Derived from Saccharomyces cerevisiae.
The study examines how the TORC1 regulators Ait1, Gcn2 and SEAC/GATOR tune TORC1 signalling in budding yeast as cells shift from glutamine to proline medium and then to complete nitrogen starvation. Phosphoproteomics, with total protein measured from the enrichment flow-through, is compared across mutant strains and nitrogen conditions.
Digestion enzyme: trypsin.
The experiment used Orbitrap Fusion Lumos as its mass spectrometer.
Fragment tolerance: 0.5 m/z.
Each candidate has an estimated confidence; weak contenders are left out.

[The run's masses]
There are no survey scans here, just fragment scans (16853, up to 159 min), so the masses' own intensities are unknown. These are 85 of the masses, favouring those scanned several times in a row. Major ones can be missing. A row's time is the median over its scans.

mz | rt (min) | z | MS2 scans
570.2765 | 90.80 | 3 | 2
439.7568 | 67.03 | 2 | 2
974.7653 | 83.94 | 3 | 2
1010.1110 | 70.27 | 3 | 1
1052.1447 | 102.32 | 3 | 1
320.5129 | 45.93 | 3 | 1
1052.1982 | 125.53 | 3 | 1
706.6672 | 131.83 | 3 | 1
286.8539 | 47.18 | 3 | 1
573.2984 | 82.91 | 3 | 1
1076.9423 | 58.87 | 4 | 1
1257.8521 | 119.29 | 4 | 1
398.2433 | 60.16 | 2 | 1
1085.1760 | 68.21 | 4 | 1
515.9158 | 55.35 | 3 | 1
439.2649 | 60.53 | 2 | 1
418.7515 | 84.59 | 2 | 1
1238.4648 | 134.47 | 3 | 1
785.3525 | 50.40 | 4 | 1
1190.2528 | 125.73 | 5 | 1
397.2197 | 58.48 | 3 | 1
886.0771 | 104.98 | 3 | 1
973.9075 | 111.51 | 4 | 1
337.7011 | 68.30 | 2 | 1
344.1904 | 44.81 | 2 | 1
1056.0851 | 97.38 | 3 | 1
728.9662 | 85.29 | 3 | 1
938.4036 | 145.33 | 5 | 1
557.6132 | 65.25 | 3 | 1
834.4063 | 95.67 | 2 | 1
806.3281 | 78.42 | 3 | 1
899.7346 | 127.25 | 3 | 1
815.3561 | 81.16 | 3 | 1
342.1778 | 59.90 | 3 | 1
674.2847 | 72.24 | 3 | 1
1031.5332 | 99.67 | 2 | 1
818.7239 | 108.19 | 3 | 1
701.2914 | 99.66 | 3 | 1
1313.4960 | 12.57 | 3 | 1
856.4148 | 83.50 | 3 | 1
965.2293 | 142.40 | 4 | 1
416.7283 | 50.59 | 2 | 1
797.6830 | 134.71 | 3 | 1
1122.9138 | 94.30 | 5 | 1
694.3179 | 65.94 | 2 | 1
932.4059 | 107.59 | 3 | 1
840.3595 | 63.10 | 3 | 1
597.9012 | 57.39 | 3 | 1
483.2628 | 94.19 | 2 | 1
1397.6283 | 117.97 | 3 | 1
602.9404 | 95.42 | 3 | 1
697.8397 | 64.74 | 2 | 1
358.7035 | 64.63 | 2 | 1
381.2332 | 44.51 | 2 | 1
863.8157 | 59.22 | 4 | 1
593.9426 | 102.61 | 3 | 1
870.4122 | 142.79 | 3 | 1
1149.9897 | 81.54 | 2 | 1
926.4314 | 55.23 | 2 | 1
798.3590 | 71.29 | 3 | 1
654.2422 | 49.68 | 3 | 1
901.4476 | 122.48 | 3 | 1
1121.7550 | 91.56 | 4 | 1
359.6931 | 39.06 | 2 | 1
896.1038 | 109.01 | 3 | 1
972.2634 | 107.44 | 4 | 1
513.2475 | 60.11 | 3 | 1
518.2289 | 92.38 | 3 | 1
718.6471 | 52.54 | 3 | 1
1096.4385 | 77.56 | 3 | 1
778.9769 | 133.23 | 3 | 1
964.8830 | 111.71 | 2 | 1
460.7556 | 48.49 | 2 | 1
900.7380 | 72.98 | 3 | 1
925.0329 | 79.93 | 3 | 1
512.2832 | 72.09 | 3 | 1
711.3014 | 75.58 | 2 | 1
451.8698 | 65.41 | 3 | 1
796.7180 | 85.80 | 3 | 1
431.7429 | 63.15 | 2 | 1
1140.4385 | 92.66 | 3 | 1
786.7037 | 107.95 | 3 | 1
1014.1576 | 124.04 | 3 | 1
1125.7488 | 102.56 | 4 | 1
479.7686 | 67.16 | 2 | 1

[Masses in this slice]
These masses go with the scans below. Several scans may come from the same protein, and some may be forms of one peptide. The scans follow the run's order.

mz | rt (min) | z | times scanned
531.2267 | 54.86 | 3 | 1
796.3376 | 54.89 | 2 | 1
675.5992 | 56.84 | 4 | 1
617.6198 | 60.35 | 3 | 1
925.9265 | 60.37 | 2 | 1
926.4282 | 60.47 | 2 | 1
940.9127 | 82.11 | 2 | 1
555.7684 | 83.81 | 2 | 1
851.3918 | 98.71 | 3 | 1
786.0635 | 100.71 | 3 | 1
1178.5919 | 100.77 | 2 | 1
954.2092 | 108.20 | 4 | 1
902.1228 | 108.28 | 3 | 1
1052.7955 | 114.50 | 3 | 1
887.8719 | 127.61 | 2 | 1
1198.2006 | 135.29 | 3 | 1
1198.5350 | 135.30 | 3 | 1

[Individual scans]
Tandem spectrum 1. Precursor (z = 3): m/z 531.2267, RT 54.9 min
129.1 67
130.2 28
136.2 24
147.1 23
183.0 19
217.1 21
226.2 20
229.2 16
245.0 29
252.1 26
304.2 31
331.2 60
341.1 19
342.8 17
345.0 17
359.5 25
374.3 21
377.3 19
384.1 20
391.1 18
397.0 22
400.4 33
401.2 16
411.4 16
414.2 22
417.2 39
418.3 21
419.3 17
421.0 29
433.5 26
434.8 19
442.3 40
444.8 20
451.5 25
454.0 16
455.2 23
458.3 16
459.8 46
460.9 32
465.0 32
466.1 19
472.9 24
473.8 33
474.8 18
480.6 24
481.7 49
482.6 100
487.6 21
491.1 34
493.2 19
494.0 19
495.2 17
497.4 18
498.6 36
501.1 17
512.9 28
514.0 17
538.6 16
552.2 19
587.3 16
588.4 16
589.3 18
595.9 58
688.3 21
Marked peaks: 147.1 = y1 +K; 331.2 = y3 +PS; 587.3 = y5 +KQ; 688.3 = y6 +T; 345.0 = y6(2+); 473.8 = y8(2+) +EE; 538.6 = y9(2+) +E; 595.9 = y10(2+) +D; 129.1 = y1-H2O; 304.2 = b3-H3PO4; 384.1 = b3-H2O; 498.6 = parent-H3PO4(3+)
Leading candidate: S[+79.9663]SFDEEETKQPSK
Confidence: 55%
Could also be: SS[+79.9663]FDEEETKQPSK [40%]
Protein: BEM1-interacting protein 1 (BOI1, P38041)

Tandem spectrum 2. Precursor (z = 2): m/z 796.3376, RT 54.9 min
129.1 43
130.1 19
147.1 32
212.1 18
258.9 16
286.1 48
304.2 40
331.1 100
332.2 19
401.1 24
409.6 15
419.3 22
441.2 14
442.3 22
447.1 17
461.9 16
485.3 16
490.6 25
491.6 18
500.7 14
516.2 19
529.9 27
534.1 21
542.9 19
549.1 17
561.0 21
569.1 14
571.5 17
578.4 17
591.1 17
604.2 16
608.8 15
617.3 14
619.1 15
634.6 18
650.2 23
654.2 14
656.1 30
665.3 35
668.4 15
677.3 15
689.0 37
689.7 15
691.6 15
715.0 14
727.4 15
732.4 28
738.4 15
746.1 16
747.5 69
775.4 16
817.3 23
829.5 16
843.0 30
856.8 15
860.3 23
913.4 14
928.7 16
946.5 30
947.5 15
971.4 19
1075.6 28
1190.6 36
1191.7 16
Marked peaks: 147.1 = y1 +K; 331.1 = y3 +PS; 817.3 = y7; 946.5 = y8 +E; 1075.6 = y9 +E; 1190.6 = y10 +D; 775.4 = b6; 129.1 = y1-H2O; 441.2 = y4-H2O; 442.3 = y4-NH3; 304.2 = b3-H3PO4; 419.3 = b4-H3PO4; 677.3 = b6-H3PO4; 747.5 = parent-H3PO4(2+); 947.5 = y8 iso1; 1191.7 = y10 iso1
Leading candidate: S[+79.9663]SFDEEETKQPSK
Confidence: 75%
Could also be: SS[+79.9663]FDEEETKQPSK [25%]
Protein: BEM1-interacting protein 1 (BOI1, P38041)

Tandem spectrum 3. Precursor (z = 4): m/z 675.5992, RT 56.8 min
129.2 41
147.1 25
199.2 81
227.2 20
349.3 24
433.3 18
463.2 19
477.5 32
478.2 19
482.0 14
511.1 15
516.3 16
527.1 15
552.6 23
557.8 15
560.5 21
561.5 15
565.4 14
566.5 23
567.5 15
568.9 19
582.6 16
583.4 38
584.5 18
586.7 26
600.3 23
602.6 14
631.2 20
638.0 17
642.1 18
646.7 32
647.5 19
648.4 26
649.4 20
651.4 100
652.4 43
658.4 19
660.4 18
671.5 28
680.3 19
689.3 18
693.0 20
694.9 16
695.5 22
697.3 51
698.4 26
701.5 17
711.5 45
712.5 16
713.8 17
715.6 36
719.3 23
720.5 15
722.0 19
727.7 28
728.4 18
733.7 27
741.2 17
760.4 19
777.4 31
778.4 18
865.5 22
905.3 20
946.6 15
Marked peaks: 147.1 = y1 +K; 648.4 = y7; 777.4 = y8 +E; 905.3 = y9 +Q; 946.6 = y17(2+); 583.4 = b5; 711.5 = b6 +K; 715.6 = b12(2+); 477.5 = b12(3+); 760.4 = y8-NH3; 129.2 = a1; 565.4 = b5-H2O or b14(3+); 651.4 = parent-H3PO4(4+); 584.5 = b5 iso1; 712.5 = b6 iso1; 778.4 = y8 iso1
Leading candidate: RIAIEKPENLHKS[+79.9663]PTQESGNSGVK
Confidence: 85%
Could also be: RIAIEKPENLHKSPT[+79.9663]QESGNSGVK [15%]
Protein: BEM1-interacting protein 1 (BOI1, P38041)

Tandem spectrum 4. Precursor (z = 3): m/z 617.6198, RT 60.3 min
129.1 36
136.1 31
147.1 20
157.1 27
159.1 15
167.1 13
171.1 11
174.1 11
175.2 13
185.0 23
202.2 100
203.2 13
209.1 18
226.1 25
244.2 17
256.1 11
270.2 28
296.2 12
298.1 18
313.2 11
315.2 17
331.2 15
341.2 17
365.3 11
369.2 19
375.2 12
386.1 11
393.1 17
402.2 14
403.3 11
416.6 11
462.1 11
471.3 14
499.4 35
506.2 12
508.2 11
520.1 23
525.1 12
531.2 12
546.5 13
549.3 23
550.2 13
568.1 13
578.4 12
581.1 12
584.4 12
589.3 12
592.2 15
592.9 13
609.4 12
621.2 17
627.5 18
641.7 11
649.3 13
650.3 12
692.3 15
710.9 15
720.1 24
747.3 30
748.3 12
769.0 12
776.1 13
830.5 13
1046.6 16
Marked peaks: 147.1 = y1 +K; 375.2 = y3 +NN; 549.3 = y5 +SS; 650.3 = y6 +T; 747.3 = y7 +P; 641.7 = y11(2+); 769.0 = y14(2+) +ALA; 202.2 = b2 +SN; 315.2 = b3 +I; 386.1 = b4 +A; 499.4 = b5 +L; 129.1 = y1-H2O; 531.2 = y5-H2O; 185.0 = b2-NH3; 298.1 = b3-NH3; 369.2 = b4-NH3; 174.1 = a2; 471.3 = a5; 592.2 = y11-H3PO4(2+) or b11-H2O(2+); 748.3 = y7 iso1
Leading candidate: SNIALAHSET[+79.9663]PTSSNNK
Confidence: 90%
Could also be: SNIALAHS[+79.9663]ETPTSSNNK [10%]
Protein: BEM1-interacting protein 1 (BOI1, P38041)

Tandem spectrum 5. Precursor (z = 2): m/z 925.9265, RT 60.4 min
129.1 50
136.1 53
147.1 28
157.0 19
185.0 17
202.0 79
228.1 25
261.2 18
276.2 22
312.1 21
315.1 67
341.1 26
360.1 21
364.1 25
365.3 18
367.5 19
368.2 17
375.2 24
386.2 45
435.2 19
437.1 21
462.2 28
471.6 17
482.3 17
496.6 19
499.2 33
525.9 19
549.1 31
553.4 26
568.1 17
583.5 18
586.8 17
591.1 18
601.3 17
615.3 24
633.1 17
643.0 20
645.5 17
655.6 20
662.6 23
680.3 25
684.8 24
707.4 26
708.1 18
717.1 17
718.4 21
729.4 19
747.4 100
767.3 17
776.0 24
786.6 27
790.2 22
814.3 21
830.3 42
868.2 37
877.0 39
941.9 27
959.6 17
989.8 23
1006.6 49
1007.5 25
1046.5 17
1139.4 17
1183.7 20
Same neutral mass as scan 4, at another charge and at about the same time. Shared peaks include that scan's b2, b3, b4, b5, y1, y3, y5 and y7.
Marked peaks: 147.1 = y1 +K; 261.2 = y2 +N; 375.2 = y3 +N; 462.2 = y4 +S; 549.1 = y5 +S; 747.4 = y7 +PT; 202.0 = b2 +SN; 315.1 = b3 +I; 386.2 = b4 +A; 499.2 = b5 +L; 707.4 = b7 +AH; 129.1 = y1-H2O; 729.4 = y7-H2O; 830.3 = y8-H3PO4; 1046.5 = y10-H3PO4; 185.0 = b2-NH3; 368.2 = b4-H2O; 482.3 = b5-NH3; 553.4 = b6-NH3; 1006.6 = b10-H3PO4; 1183.7 = y11-H3PO4 or b11-H2O; 877.0 = parent-H3PO4(2+); 1007.5 = b10-H3PO4 iso1
Leading candidate: SNIALAHSET[+79.9663]PTSSNNK
Confidence: 70%
Could also be: SNIALAHS[+79.9663]ETPTSSNNK [20%]
Protein: BEM1-interacting protein 1 (BOI1, P38041)

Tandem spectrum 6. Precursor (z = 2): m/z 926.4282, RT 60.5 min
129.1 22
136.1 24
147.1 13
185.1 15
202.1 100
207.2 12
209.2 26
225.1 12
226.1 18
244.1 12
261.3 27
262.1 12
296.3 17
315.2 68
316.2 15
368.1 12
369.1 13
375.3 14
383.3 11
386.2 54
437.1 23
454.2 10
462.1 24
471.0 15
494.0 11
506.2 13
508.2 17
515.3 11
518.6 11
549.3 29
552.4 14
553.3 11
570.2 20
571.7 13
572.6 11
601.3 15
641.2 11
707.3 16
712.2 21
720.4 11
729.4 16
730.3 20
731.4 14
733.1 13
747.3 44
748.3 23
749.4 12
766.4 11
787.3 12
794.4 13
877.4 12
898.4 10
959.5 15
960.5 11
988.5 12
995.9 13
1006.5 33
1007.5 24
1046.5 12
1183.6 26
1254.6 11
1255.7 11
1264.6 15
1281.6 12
Marked peaks: 147.1 = y1 +K; 261.3 = y2 +N; 375.3 = y3 +N; 462.1 = y4 +S; 549.3 = y5 +S; 747.3 = y7 +PT; 1281.6 = y11; 641.2 = y11(2+); 202.1 = b2 +SN; 315.2 = b3 +I; 386.2 = b4 +A; 570.2 = b6 +LA; 707.3 = b7 +H; 794.4 = b8 +S; 129.1 = y1-H2O; 244.1 = y2-NH3; 729.4 = y7-H2O; 959.5 = y9-H3PO4; 1046.5 = y10-H3PO4; 1254.6 = y12-H3PO4; 185.1 = b2-NH3; 368.1 = b4-H2O; 369.1 = b4-NH3; 1006.5 = b10-H3PO4; 552.4 = b6-H2O or b11-H3PO4(2+); 1183.6 = y11-H3PO4 or b11-H2O; 748.3 = y7 iso1; 960.5 = y9-H3PO4 iso1; 1007.5 = b10-H3PO4 iso1
Leading candidate: SNIALAHSET[+79.9663]PTSSNNK selected as M+1
Confidence: 90%
Could also be: SNIALAHSETPT[+79.9663]SSNNK selected as M+1 [5%]
Protein: BEM1-interacting protein 1 (BOI1, P38041)

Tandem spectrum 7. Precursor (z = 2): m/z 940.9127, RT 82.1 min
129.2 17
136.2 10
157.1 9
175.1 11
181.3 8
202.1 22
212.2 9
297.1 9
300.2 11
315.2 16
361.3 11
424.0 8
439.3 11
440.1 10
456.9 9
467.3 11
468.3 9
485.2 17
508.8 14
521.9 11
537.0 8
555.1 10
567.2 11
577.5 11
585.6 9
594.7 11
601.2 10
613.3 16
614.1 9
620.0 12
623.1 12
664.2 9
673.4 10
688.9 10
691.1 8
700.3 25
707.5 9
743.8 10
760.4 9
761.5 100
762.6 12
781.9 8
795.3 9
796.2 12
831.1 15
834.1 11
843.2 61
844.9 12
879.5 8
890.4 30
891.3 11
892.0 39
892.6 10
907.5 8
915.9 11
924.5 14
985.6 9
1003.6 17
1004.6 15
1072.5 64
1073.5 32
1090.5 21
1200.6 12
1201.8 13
Marked peaks: 175.1 = y1 +R; 361.3 = y3 +SV; 761.5 = y7; 890.4 = y8 +E; 1003.6 = y9 +L; 202.1 = b2 +SN; 315.2 = b3 +I; 157.1 = y1-H2O; 1072.5 = y10-H3PO4; 537.0 = y10-H3PO4(2+); 1200.6 = y11-H3PO4; 297.1 = b3-H2O; 613.3 = b6-H3PO4; 892.0 = parent-H3PO4(2+); 614.1 = b6-H3PO4 iso1; 762.6 = y7 iso1; 891.3 = y8 iso1; 1073.5 = y10-H3PO4 iso1
Leading candidate: SNIS[+79.9663]TKS[+79.9663]LEPSSESVR
Confidence: 75%
Could also be: SNIST[+79.9663]KS[+79.9663]LEPSSESVR [15%]; S[+79.9663]NISTKS[+79.9663]LEPSSESVR [5%]
Protein: BEM1-interacting protein 1 (BOI1, P38041)

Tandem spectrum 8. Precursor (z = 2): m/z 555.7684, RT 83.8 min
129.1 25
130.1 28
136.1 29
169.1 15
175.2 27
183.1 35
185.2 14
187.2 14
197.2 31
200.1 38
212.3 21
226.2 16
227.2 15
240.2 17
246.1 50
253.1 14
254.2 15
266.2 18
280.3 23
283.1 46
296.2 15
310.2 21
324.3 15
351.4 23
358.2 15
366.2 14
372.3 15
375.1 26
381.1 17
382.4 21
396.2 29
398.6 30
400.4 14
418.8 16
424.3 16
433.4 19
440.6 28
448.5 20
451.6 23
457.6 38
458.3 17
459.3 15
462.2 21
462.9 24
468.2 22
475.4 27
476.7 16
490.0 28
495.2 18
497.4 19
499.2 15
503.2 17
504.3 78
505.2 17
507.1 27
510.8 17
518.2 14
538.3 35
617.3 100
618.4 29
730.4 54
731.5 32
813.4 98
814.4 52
Marked peaks: 175.2 = y1 +R; 246.1 = y2 +A; 375.1 = y3 +E; 504.3 = y4 +E; 617.3 = y5 +L; 730.4 = y6 +L; 200.1 = b2 +AQ; 381.1 = b3 +T[+79.9663]; 813.4 = y7-H3PO4; 183.1 = b2-NH3; 283.1 = b3-H3PO4; 396.2 = b4-H3PO4; 505.2 = y4 iso1; 618.4 = y5 iso1; 731.5 = y6 iso1; 814.4 = y7-H3PO4 iso1
Leading candidate: AQT[+79.9663]LLEEAR
Confidence: 99%
Could also be: n/a
Protein: BEM1-interacting protein 1 (BOI1, P38041)

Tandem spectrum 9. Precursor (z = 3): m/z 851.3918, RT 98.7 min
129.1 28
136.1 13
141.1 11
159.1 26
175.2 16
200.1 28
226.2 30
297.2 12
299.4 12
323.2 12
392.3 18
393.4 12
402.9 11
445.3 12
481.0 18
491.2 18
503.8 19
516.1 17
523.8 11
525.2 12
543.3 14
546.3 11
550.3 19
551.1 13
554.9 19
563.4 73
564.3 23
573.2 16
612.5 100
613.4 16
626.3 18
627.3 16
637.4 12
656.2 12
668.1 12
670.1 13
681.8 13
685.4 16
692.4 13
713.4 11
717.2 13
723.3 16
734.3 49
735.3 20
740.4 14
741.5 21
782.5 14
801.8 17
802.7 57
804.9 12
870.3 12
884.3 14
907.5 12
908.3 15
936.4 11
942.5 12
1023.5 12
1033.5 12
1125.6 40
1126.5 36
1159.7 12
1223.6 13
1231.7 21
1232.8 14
Marked peaks: 175.2 = y1 +R; 550.3 = y4 +FNN; 637.4 = y5 +S; 734.3 = y6 +P; 1223.6 = y10; 612.5 = y10(2+); 297.2 = b3 +APK; 491.2 = b5 +PP; 741.5 = b7 +SY; 884.3 = y7-NH3; 1125.6 = y10-H3PO4; 563.4 = y10-H3PO4(2+); 907.5 = b9-H3PO4; 141.1 = a2; 713.4 = b14-H3PO4(2+) or a7; 136.1 = Y immonium; 735.3 = y6 iso1
Leading candidate: APKPPSYPS[+79.9663]PVQPPQS[+79.9663]PSFNNR
Confidence: 90%
Could also be: APKPPS[+79.9663]YPSPVQPPQS[+79.9663]PSFNNR [5%]
Protein: BEM1-interacting protein 1 (BOI1, P38041)

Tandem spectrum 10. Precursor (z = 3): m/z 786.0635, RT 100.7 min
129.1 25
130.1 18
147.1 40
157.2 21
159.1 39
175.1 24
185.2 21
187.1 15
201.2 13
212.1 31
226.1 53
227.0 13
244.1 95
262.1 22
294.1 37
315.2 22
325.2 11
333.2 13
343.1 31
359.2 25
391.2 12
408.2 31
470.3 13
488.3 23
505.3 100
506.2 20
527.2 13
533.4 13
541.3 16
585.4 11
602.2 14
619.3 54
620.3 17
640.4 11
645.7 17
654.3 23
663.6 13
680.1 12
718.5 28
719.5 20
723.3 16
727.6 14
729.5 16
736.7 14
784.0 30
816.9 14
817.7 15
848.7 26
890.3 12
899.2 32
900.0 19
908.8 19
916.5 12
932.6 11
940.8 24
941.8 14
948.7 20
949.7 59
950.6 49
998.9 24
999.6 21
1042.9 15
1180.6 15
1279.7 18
Marked peaks: 147.1 = y1 +K; 294.1 = y2 +F; 408.2 = y3 +N; 505.3 = y4 +P; 619.3 = y5 +N; 718.5 = y6 +V; 175.1 = b2 +SS; 262.1 = b3 +S; 129.1 = y1-H2O; 391.2 = y3-NH3; 602.2 = y5-NH3; 663.6 = y12-H3PO4(2+); 727.6 = y13-H3PO4(2+); 784.0 = y14-H3PO4(2+); 899.2 = y16-H3PO4(2+); 949.7 = y17-H3PO4(2+); 244.1 = b3-H2O; 343.1 = b4-H2O; 333.2 = a4; 916.5 = y8 or b9-NH3; 506.2 = y4 iso1; 620.3 = y5 iso1
Leading candidate: SSSVTTELQRPSS[+79.9663]VVVNPNFK
Confidence: 50%
Could also be: SSSVTTELQRPS[+79.9663]SVVVNPNFK [45%]
Protein: BEM1-interacting protein 1 (BOI1, P38041)

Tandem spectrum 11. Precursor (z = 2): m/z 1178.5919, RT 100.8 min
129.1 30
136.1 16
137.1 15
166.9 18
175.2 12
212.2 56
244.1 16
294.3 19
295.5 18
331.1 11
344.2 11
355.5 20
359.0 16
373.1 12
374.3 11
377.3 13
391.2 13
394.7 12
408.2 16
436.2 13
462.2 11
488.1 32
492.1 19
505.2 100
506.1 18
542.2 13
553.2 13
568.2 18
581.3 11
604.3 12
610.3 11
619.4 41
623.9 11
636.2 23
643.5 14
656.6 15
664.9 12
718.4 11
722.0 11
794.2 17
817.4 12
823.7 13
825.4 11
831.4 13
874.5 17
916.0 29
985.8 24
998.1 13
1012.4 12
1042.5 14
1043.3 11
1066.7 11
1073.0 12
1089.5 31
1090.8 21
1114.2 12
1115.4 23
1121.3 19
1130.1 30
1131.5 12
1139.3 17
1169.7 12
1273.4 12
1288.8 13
Marked peaks: 294.3 = y2 +FK; 408.2 = y3 +N; 505.2 = y4 +P; 619.4 = y5 +N; 718.4 = y6 +V; 817.4 = y7 +V; 175.2 = b2 +SS; 462.2 = b5 +SVT; 1089.5 = b10; 129.1 = y1-H2O; 391.2 = y3-NH3; 244.1 = b3-H2O; 506.1 = y4 iso1
Leading candidate: SSSVTTELQRPSS[+79.9663]VVVNPNFK
Confidence: 70%
Could also be: SSSVTTELQRPS[+79.9663]SVVVNPNFK [25%]
Protein: BEM1-interacting protein 1 (BOI1, P38041)

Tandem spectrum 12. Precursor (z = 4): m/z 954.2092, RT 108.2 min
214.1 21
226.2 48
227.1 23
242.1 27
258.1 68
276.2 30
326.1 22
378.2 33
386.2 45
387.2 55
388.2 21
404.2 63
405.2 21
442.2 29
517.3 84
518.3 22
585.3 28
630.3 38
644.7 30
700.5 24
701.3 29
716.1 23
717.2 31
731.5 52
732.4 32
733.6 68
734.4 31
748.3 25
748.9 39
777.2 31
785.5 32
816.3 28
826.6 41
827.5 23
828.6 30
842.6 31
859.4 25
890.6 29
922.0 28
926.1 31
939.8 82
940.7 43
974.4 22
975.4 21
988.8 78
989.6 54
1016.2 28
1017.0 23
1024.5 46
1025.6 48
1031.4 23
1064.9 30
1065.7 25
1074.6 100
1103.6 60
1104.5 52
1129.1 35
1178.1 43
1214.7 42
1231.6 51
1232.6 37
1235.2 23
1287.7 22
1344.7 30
Marked peaks: 276.2 = y2 +EK; 404.2 = y3 +Q; 517.3 = y4 +I; 630.3 = y5 +L; 731.5 = y6 +T; 859.4 = y7 +Q; 1103.6 = y9 +DE; 1231.6 = y10 +Q; 1344.7 = y11 +L; 785.5 = y13(2+) +PQ; 717.2 = b7; 816.3 = b8 +V; 1031.4 = b10 +SK; 214.1 = b3-H2O; 442.2 = b5-H2O; 890.6 = b17-H3PO4(2+); 939.8 = b17(2+) or b18-H3PO4(2+); 405.2 = y3 iso1; 518.3 = y4 iso1; 1104.5 = y9 iso1; 1232.6 = y10 iso1
Leading candidate: SGSVEQEVSKS[+79.9663]PTRVPEVST[+79.9663]PQLQDEQTLIQEK
Confidence: 55%
Could also be: SGSVEQEVSKS[+79.9663]PTRVPEVS[+79.9663]TPQLQDEQTLIQEK [15%]; SGSVEQEVS[+79.9663]KSPTRVPEVST[+79.9663]PQLQDEQTLIQEK [5%]; SGSVEQEVSKSPT[+79.9663]RVPEVST[+79.9663]PQLQDEQTLIQEK [5%]; other [20%]
Protein: BEM1-interacting protein 1 (BOI1, P38041)

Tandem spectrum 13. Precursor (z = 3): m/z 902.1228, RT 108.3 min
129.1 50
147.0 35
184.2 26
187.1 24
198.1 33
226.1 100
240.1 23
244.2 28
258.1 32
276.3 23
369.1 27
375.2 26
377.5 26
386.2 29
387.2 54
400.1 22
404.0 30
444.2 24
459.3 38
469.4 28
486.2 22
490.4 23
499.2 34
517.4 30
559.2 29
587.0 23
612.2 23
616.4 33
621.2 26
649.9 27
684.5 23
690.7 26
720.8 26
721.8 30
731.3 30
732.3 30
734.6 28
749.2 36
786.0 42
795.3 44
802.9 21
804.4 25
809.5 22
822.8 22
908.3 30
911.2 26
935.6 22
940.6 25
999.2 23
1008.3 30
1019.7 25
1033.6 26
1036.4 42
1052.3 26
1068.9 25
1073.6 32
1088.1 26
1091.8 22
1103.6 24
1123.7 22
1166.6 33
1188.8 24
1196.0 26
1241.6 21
Marked peaks: 147.0 = y1 +K; 276.3 = y2 +E; 404.0 = y3 +Q; 731.3 = y6 +TLI; 1103.6 = y9 +DEQ; 1091.8 = y19(2+); 621.2 = b5; 616.4 = b11(2+); 129.1 = y1-H2O; 612.2 = y5-H2O; 749.2 = b7-H3PO4; 375.2 = b7-H3PO4(2+); 1036.4 = b10-H3PO4; 809.5 = b15-H3PO4(2+); 517.4 = y4 or b9(2+)
Leading candidate: S[+79.9663]PTRVPEVSTPQLQDEQTLIQEK selected as M+1
Confidence: 90%
Could also be: SPT[+79.9663]RVPEVSTPQLQDEQTLIQEK selected as M+1 [10%]
Protein: BEM1-interacting protein 1 (BOI1, P38041)

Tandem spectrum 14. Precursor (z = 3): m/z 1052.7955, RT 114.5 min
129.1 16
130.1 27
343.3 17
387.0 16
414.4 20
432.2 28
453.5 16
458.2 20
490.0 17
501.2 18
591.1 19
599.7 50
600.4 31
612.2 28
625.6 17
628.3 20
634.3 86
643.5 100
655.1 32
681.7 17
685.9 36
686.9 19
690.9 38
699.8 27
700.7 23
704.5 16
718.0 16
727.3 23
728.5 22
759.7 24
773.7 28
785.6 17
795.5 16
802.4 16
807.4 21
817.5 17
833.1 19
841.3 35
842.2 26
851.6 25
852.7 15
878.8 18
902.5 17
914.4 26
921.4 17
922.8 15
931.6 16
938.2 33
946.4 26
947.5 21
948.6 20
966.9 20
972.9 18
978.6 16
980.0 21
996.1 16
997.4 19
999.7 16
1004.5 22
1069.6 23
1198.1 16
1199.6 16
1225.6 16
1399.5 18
Marked peaks: 980.0 = y17(2+); 501.2 = b4; 599.7 = b10(2+); 643.5 = b11(2+) +S; 699.8 = b12(2+) +L; 773.7 = b13(2+) +F; 129.1 = y1-H2O; 458.2 = y4-H3PO4; 612.2 = b5-H2O; 727.3 = b6-NH3; 130.1 = y1-NH3 or b2(2+); 946.4 = b8 or b17(2+)
Leading candidate: TRNEENTTHDSLFSSTADLNLSS[+79.9663]ES[+79.9663]LK
Confidence: 15%
Could also be: TRNEENTTHDS[+79.9663]LFSSTADLNLSS[+79.9663]ESLK [5%]; TRNEENTTHDSLFSS[+79.9663]TADLNLS[+79.9663]SESLK [5%]; TRNEENTTHDSLFS[+79.9663]STADLNLS[+79.9663]SESLK [5%]; other [70%]
Protein: BEM1-interacting protein 1 (BOI1, P38041), if the peptide is right

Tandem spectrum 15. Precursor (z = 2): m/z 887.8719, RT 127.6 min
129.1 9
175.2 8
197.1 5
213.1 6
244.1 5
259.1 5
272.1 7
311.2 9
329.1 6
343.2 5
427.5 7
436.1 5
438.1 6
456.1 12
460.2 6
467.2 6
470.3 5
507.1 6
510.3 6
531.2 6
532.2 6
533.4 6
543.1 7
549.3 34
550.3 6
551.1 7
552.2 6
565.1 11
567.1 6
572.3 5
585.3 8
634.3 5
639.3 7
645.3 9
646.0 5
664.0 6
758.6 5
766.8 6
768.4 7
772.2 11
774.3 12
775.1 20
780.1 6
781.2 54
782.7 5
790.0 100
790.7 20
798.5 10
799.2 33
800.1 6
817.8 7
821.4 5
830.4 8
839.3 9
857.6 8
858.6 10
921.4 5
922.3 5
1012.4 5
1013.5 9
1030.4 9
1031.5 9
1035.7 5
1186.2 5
Marked peaks: 175.2 = y1 +R; 436.1 = y3 +FN; 549.3 = y4 +L; 456.1 = y7(2+) +FVD; 467.2 = b3 +RT[+79.9663]E; 634.3 = b4 +S[+79.9663]; 1012.4 = b8; 272.1 = y2-NH3; 531.2 = y4-H2O; 1013.5 = b9-H3PO4; 565.1 = b10-H3PO4(2+); 129.1 = a1; 839.3 = parent-H3PO4(2+); 550.3 = y4 iso1
Leading candidate: RT[+79.9663]ES[+79.9663]GSSFVDLFNR
Confidence: 30%
Could also be: RT[+79.9663]ESGS[+79.9663]SFVDLFNR [20%]; RT[+79.9663]ESGSS[+79.9663]FVDLFNR [20%]; RTESGS[+79.9663]S[+79.9663]FVDLFNR [10%]; other [20%]
Protein: BEM1-interacting protein 1 (BOI1, P38041)

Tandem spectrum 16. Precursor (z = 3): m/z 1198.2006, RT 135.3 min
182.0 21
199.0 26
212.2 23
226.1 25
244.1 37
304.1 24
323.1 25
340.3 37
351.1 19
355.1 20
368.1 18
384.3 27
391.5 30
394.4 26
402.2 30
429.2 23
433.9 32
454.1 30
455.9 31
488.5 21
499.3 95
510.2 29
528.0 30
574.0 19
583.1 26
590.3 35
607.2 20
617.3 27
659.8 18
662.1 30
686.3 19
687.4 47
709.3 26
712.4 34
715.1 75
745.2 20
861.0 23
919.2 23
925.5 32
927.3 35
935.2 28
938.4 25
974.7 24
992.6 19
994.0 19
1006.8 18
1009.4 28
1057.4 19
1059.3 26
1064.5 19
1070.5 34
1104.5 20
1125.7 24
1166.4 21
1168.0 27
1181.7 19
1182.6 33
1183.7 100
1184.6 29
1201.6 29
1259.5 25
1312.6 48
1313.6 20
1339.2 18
Marked peaks: 402.2 = y4; 499.3 = y5 +P; 662.1 = y6 +Y; 938.4 = y8 +FE; 1009.4 = y9 +A; 1183.7 = y11 +SS; 1312.6 = y12 +E; 715.1 = b5; 925.5 = b7 +PI; 528.0 = b8(2+) +E; 1182.6 = b9 +Q; 384.3 = y4-H2O; 340.3 = b3-H3PO4; 454.1 = b4-H3PO4; 617.3 = b5-H3PO4; 994.0 = b16-H2O(2+); 1184.6 = y11 iso1; 1313.6 = y12 iso1
Leading candidate: RNS[+79.9663]NYPIEQDQFETSDYLESSAFEYPGGRL
Confidence: 85%
Could also be: other [15%]
Protein: BEM1-interacting protein 1 (BOI1, P38041)

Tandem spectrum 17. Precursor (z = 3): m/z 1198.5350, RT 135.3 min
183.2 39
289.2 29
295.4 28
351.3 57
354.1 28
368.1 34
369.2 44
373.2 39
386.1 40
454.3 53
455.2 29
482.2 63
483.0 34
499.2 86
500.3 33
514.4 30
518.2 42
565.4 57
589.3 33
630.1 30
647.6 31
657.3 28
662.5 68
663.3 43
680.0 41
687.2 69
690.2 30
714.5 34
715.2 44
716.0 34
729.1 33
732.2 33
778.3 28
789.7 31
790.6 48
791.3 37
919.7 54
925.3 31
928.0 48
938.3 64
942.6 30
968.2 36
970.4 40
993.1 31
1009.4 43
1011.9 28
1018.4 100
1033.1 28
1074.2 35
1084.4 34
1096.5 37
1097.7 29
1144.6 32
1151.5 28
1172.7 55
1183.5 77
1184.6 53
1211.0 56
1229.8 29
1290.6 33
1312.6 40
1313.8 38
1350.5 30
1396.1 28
Marked peaks: 499.2 = y5; 791.3 = y7 +EY; 938.3 = y8 +F; 1009.4 = y9 +A; 1096.5 = y10 +S; 1183.5 = y11 +S; 1312.6 = y12 +E; 657.3 = y12(2+); 715.2 = b5; 925.3 = b7 +PI; 1084.4 = b17(2+) or y19(2+); 500.3 = y5 iso1; 1097.7 = y10 iso1; 1184.6 = y11 iso1
Leading candidate: RNS[+79.9663]NYPIEQDQFETSDYLESSAFEYPGGRL selected as M+1
Confidence: 75%
Could also be: RNSNY[+79.9663]PIEQDQFETSDYLESSAFEYPGGRL selected as M+1 [15%]; other [10%]
Protein: BEM1-interacting protein 1 (BOI1, P38041)

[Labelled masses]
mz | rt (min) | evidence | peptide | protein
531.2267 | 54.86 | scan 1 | S[+79.9663]SFDEEETKQPSK (site uncertain) | BOI1
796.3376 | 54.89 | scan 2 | S[+79.9663]SFDEEETKQPSK (site uncertain) | BOI1
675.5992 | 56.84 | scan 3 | RIAIEKPENLHKS[+79.9663]PTQESGNSGVK (site uncertain) | BOI1
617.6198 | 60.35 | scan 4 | SNIALAHSET[+79.9663]PTSSNNK (site uncertain) | BOI1
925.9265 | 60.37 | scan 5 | SNIALAHSET[+79.9663]PTSSNNK (site uncertain) | BOI1
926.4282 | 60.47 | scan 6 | SNIALAHSET[+79.9663]PTSSNNK selected as M+1 (site uncertain) | BOI1
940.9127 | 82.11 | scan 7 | SNIS[+79.9663]TKS[+79.9663]LEPSSESVR (site uncertain) | BOI1
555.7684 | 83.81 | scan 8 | AQT[+79.9663]LLEEAR | BOI1
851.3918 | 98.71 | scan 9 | APKPPSYPS[+79.9663]PVQPPQS[+79.9663]PSFNNR (site uncertain) | BOI1
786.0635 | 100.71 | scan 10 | SSSVTTELQRPSS[+79.9663]VVVNPNFK (site uncertain) | BOI1
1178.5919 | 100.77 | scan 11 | SSSVTTELQRPSS[+79.9663]VVVNPNFK (site uncertain) | BOI1
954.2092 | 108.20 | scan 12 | SGSVEQEVSKS[+79.9663]PTRVPEVST[+79.9663]PQLQDEQTLIQEK (site uncertain) | BOI1
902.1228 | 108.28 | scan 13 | S[+79.9663]PTRVPEVSTPQLQDEQTLIQEK selected as M+1 (site uncertain) | BOI1
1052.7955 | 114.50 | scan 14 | TRNEENTTHDSLFSSTADLNLSS[+79.9663]ES[+79.9663]LK (only a guess) | BOI1, if the peptide is right
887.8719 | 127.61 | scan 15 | RT[+79.9663]ES[+79.9663]GSSFVDLFNR (site uncertain) | BOI1
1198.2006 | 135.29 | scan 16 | RNS[+79.9663]NYPIEQDQFETSDYLESSAFEYPGGRL | BOI1
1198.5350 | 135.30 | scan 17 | RNS[+79.9663]NYPIEQDQFETSDYLESSAFEYPGGRL selected as M+1 (site uncertain) | BOI1

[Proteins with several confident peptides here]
- Scans 1, 2, 3, 4, 5, 6, 7, 8, 9, 10, 11, 12, 13, 15, 16 and 17: 11 peptides of BEM1-interacting protein 1 (BOI1, P38041). These scans cover residues 74-97, 139-171, 203-218, 347-367, 397-418, 522-535, 544-556, 661-677, 917-925 and 951-980 of its 980 residues. Scan 14 may belong here too.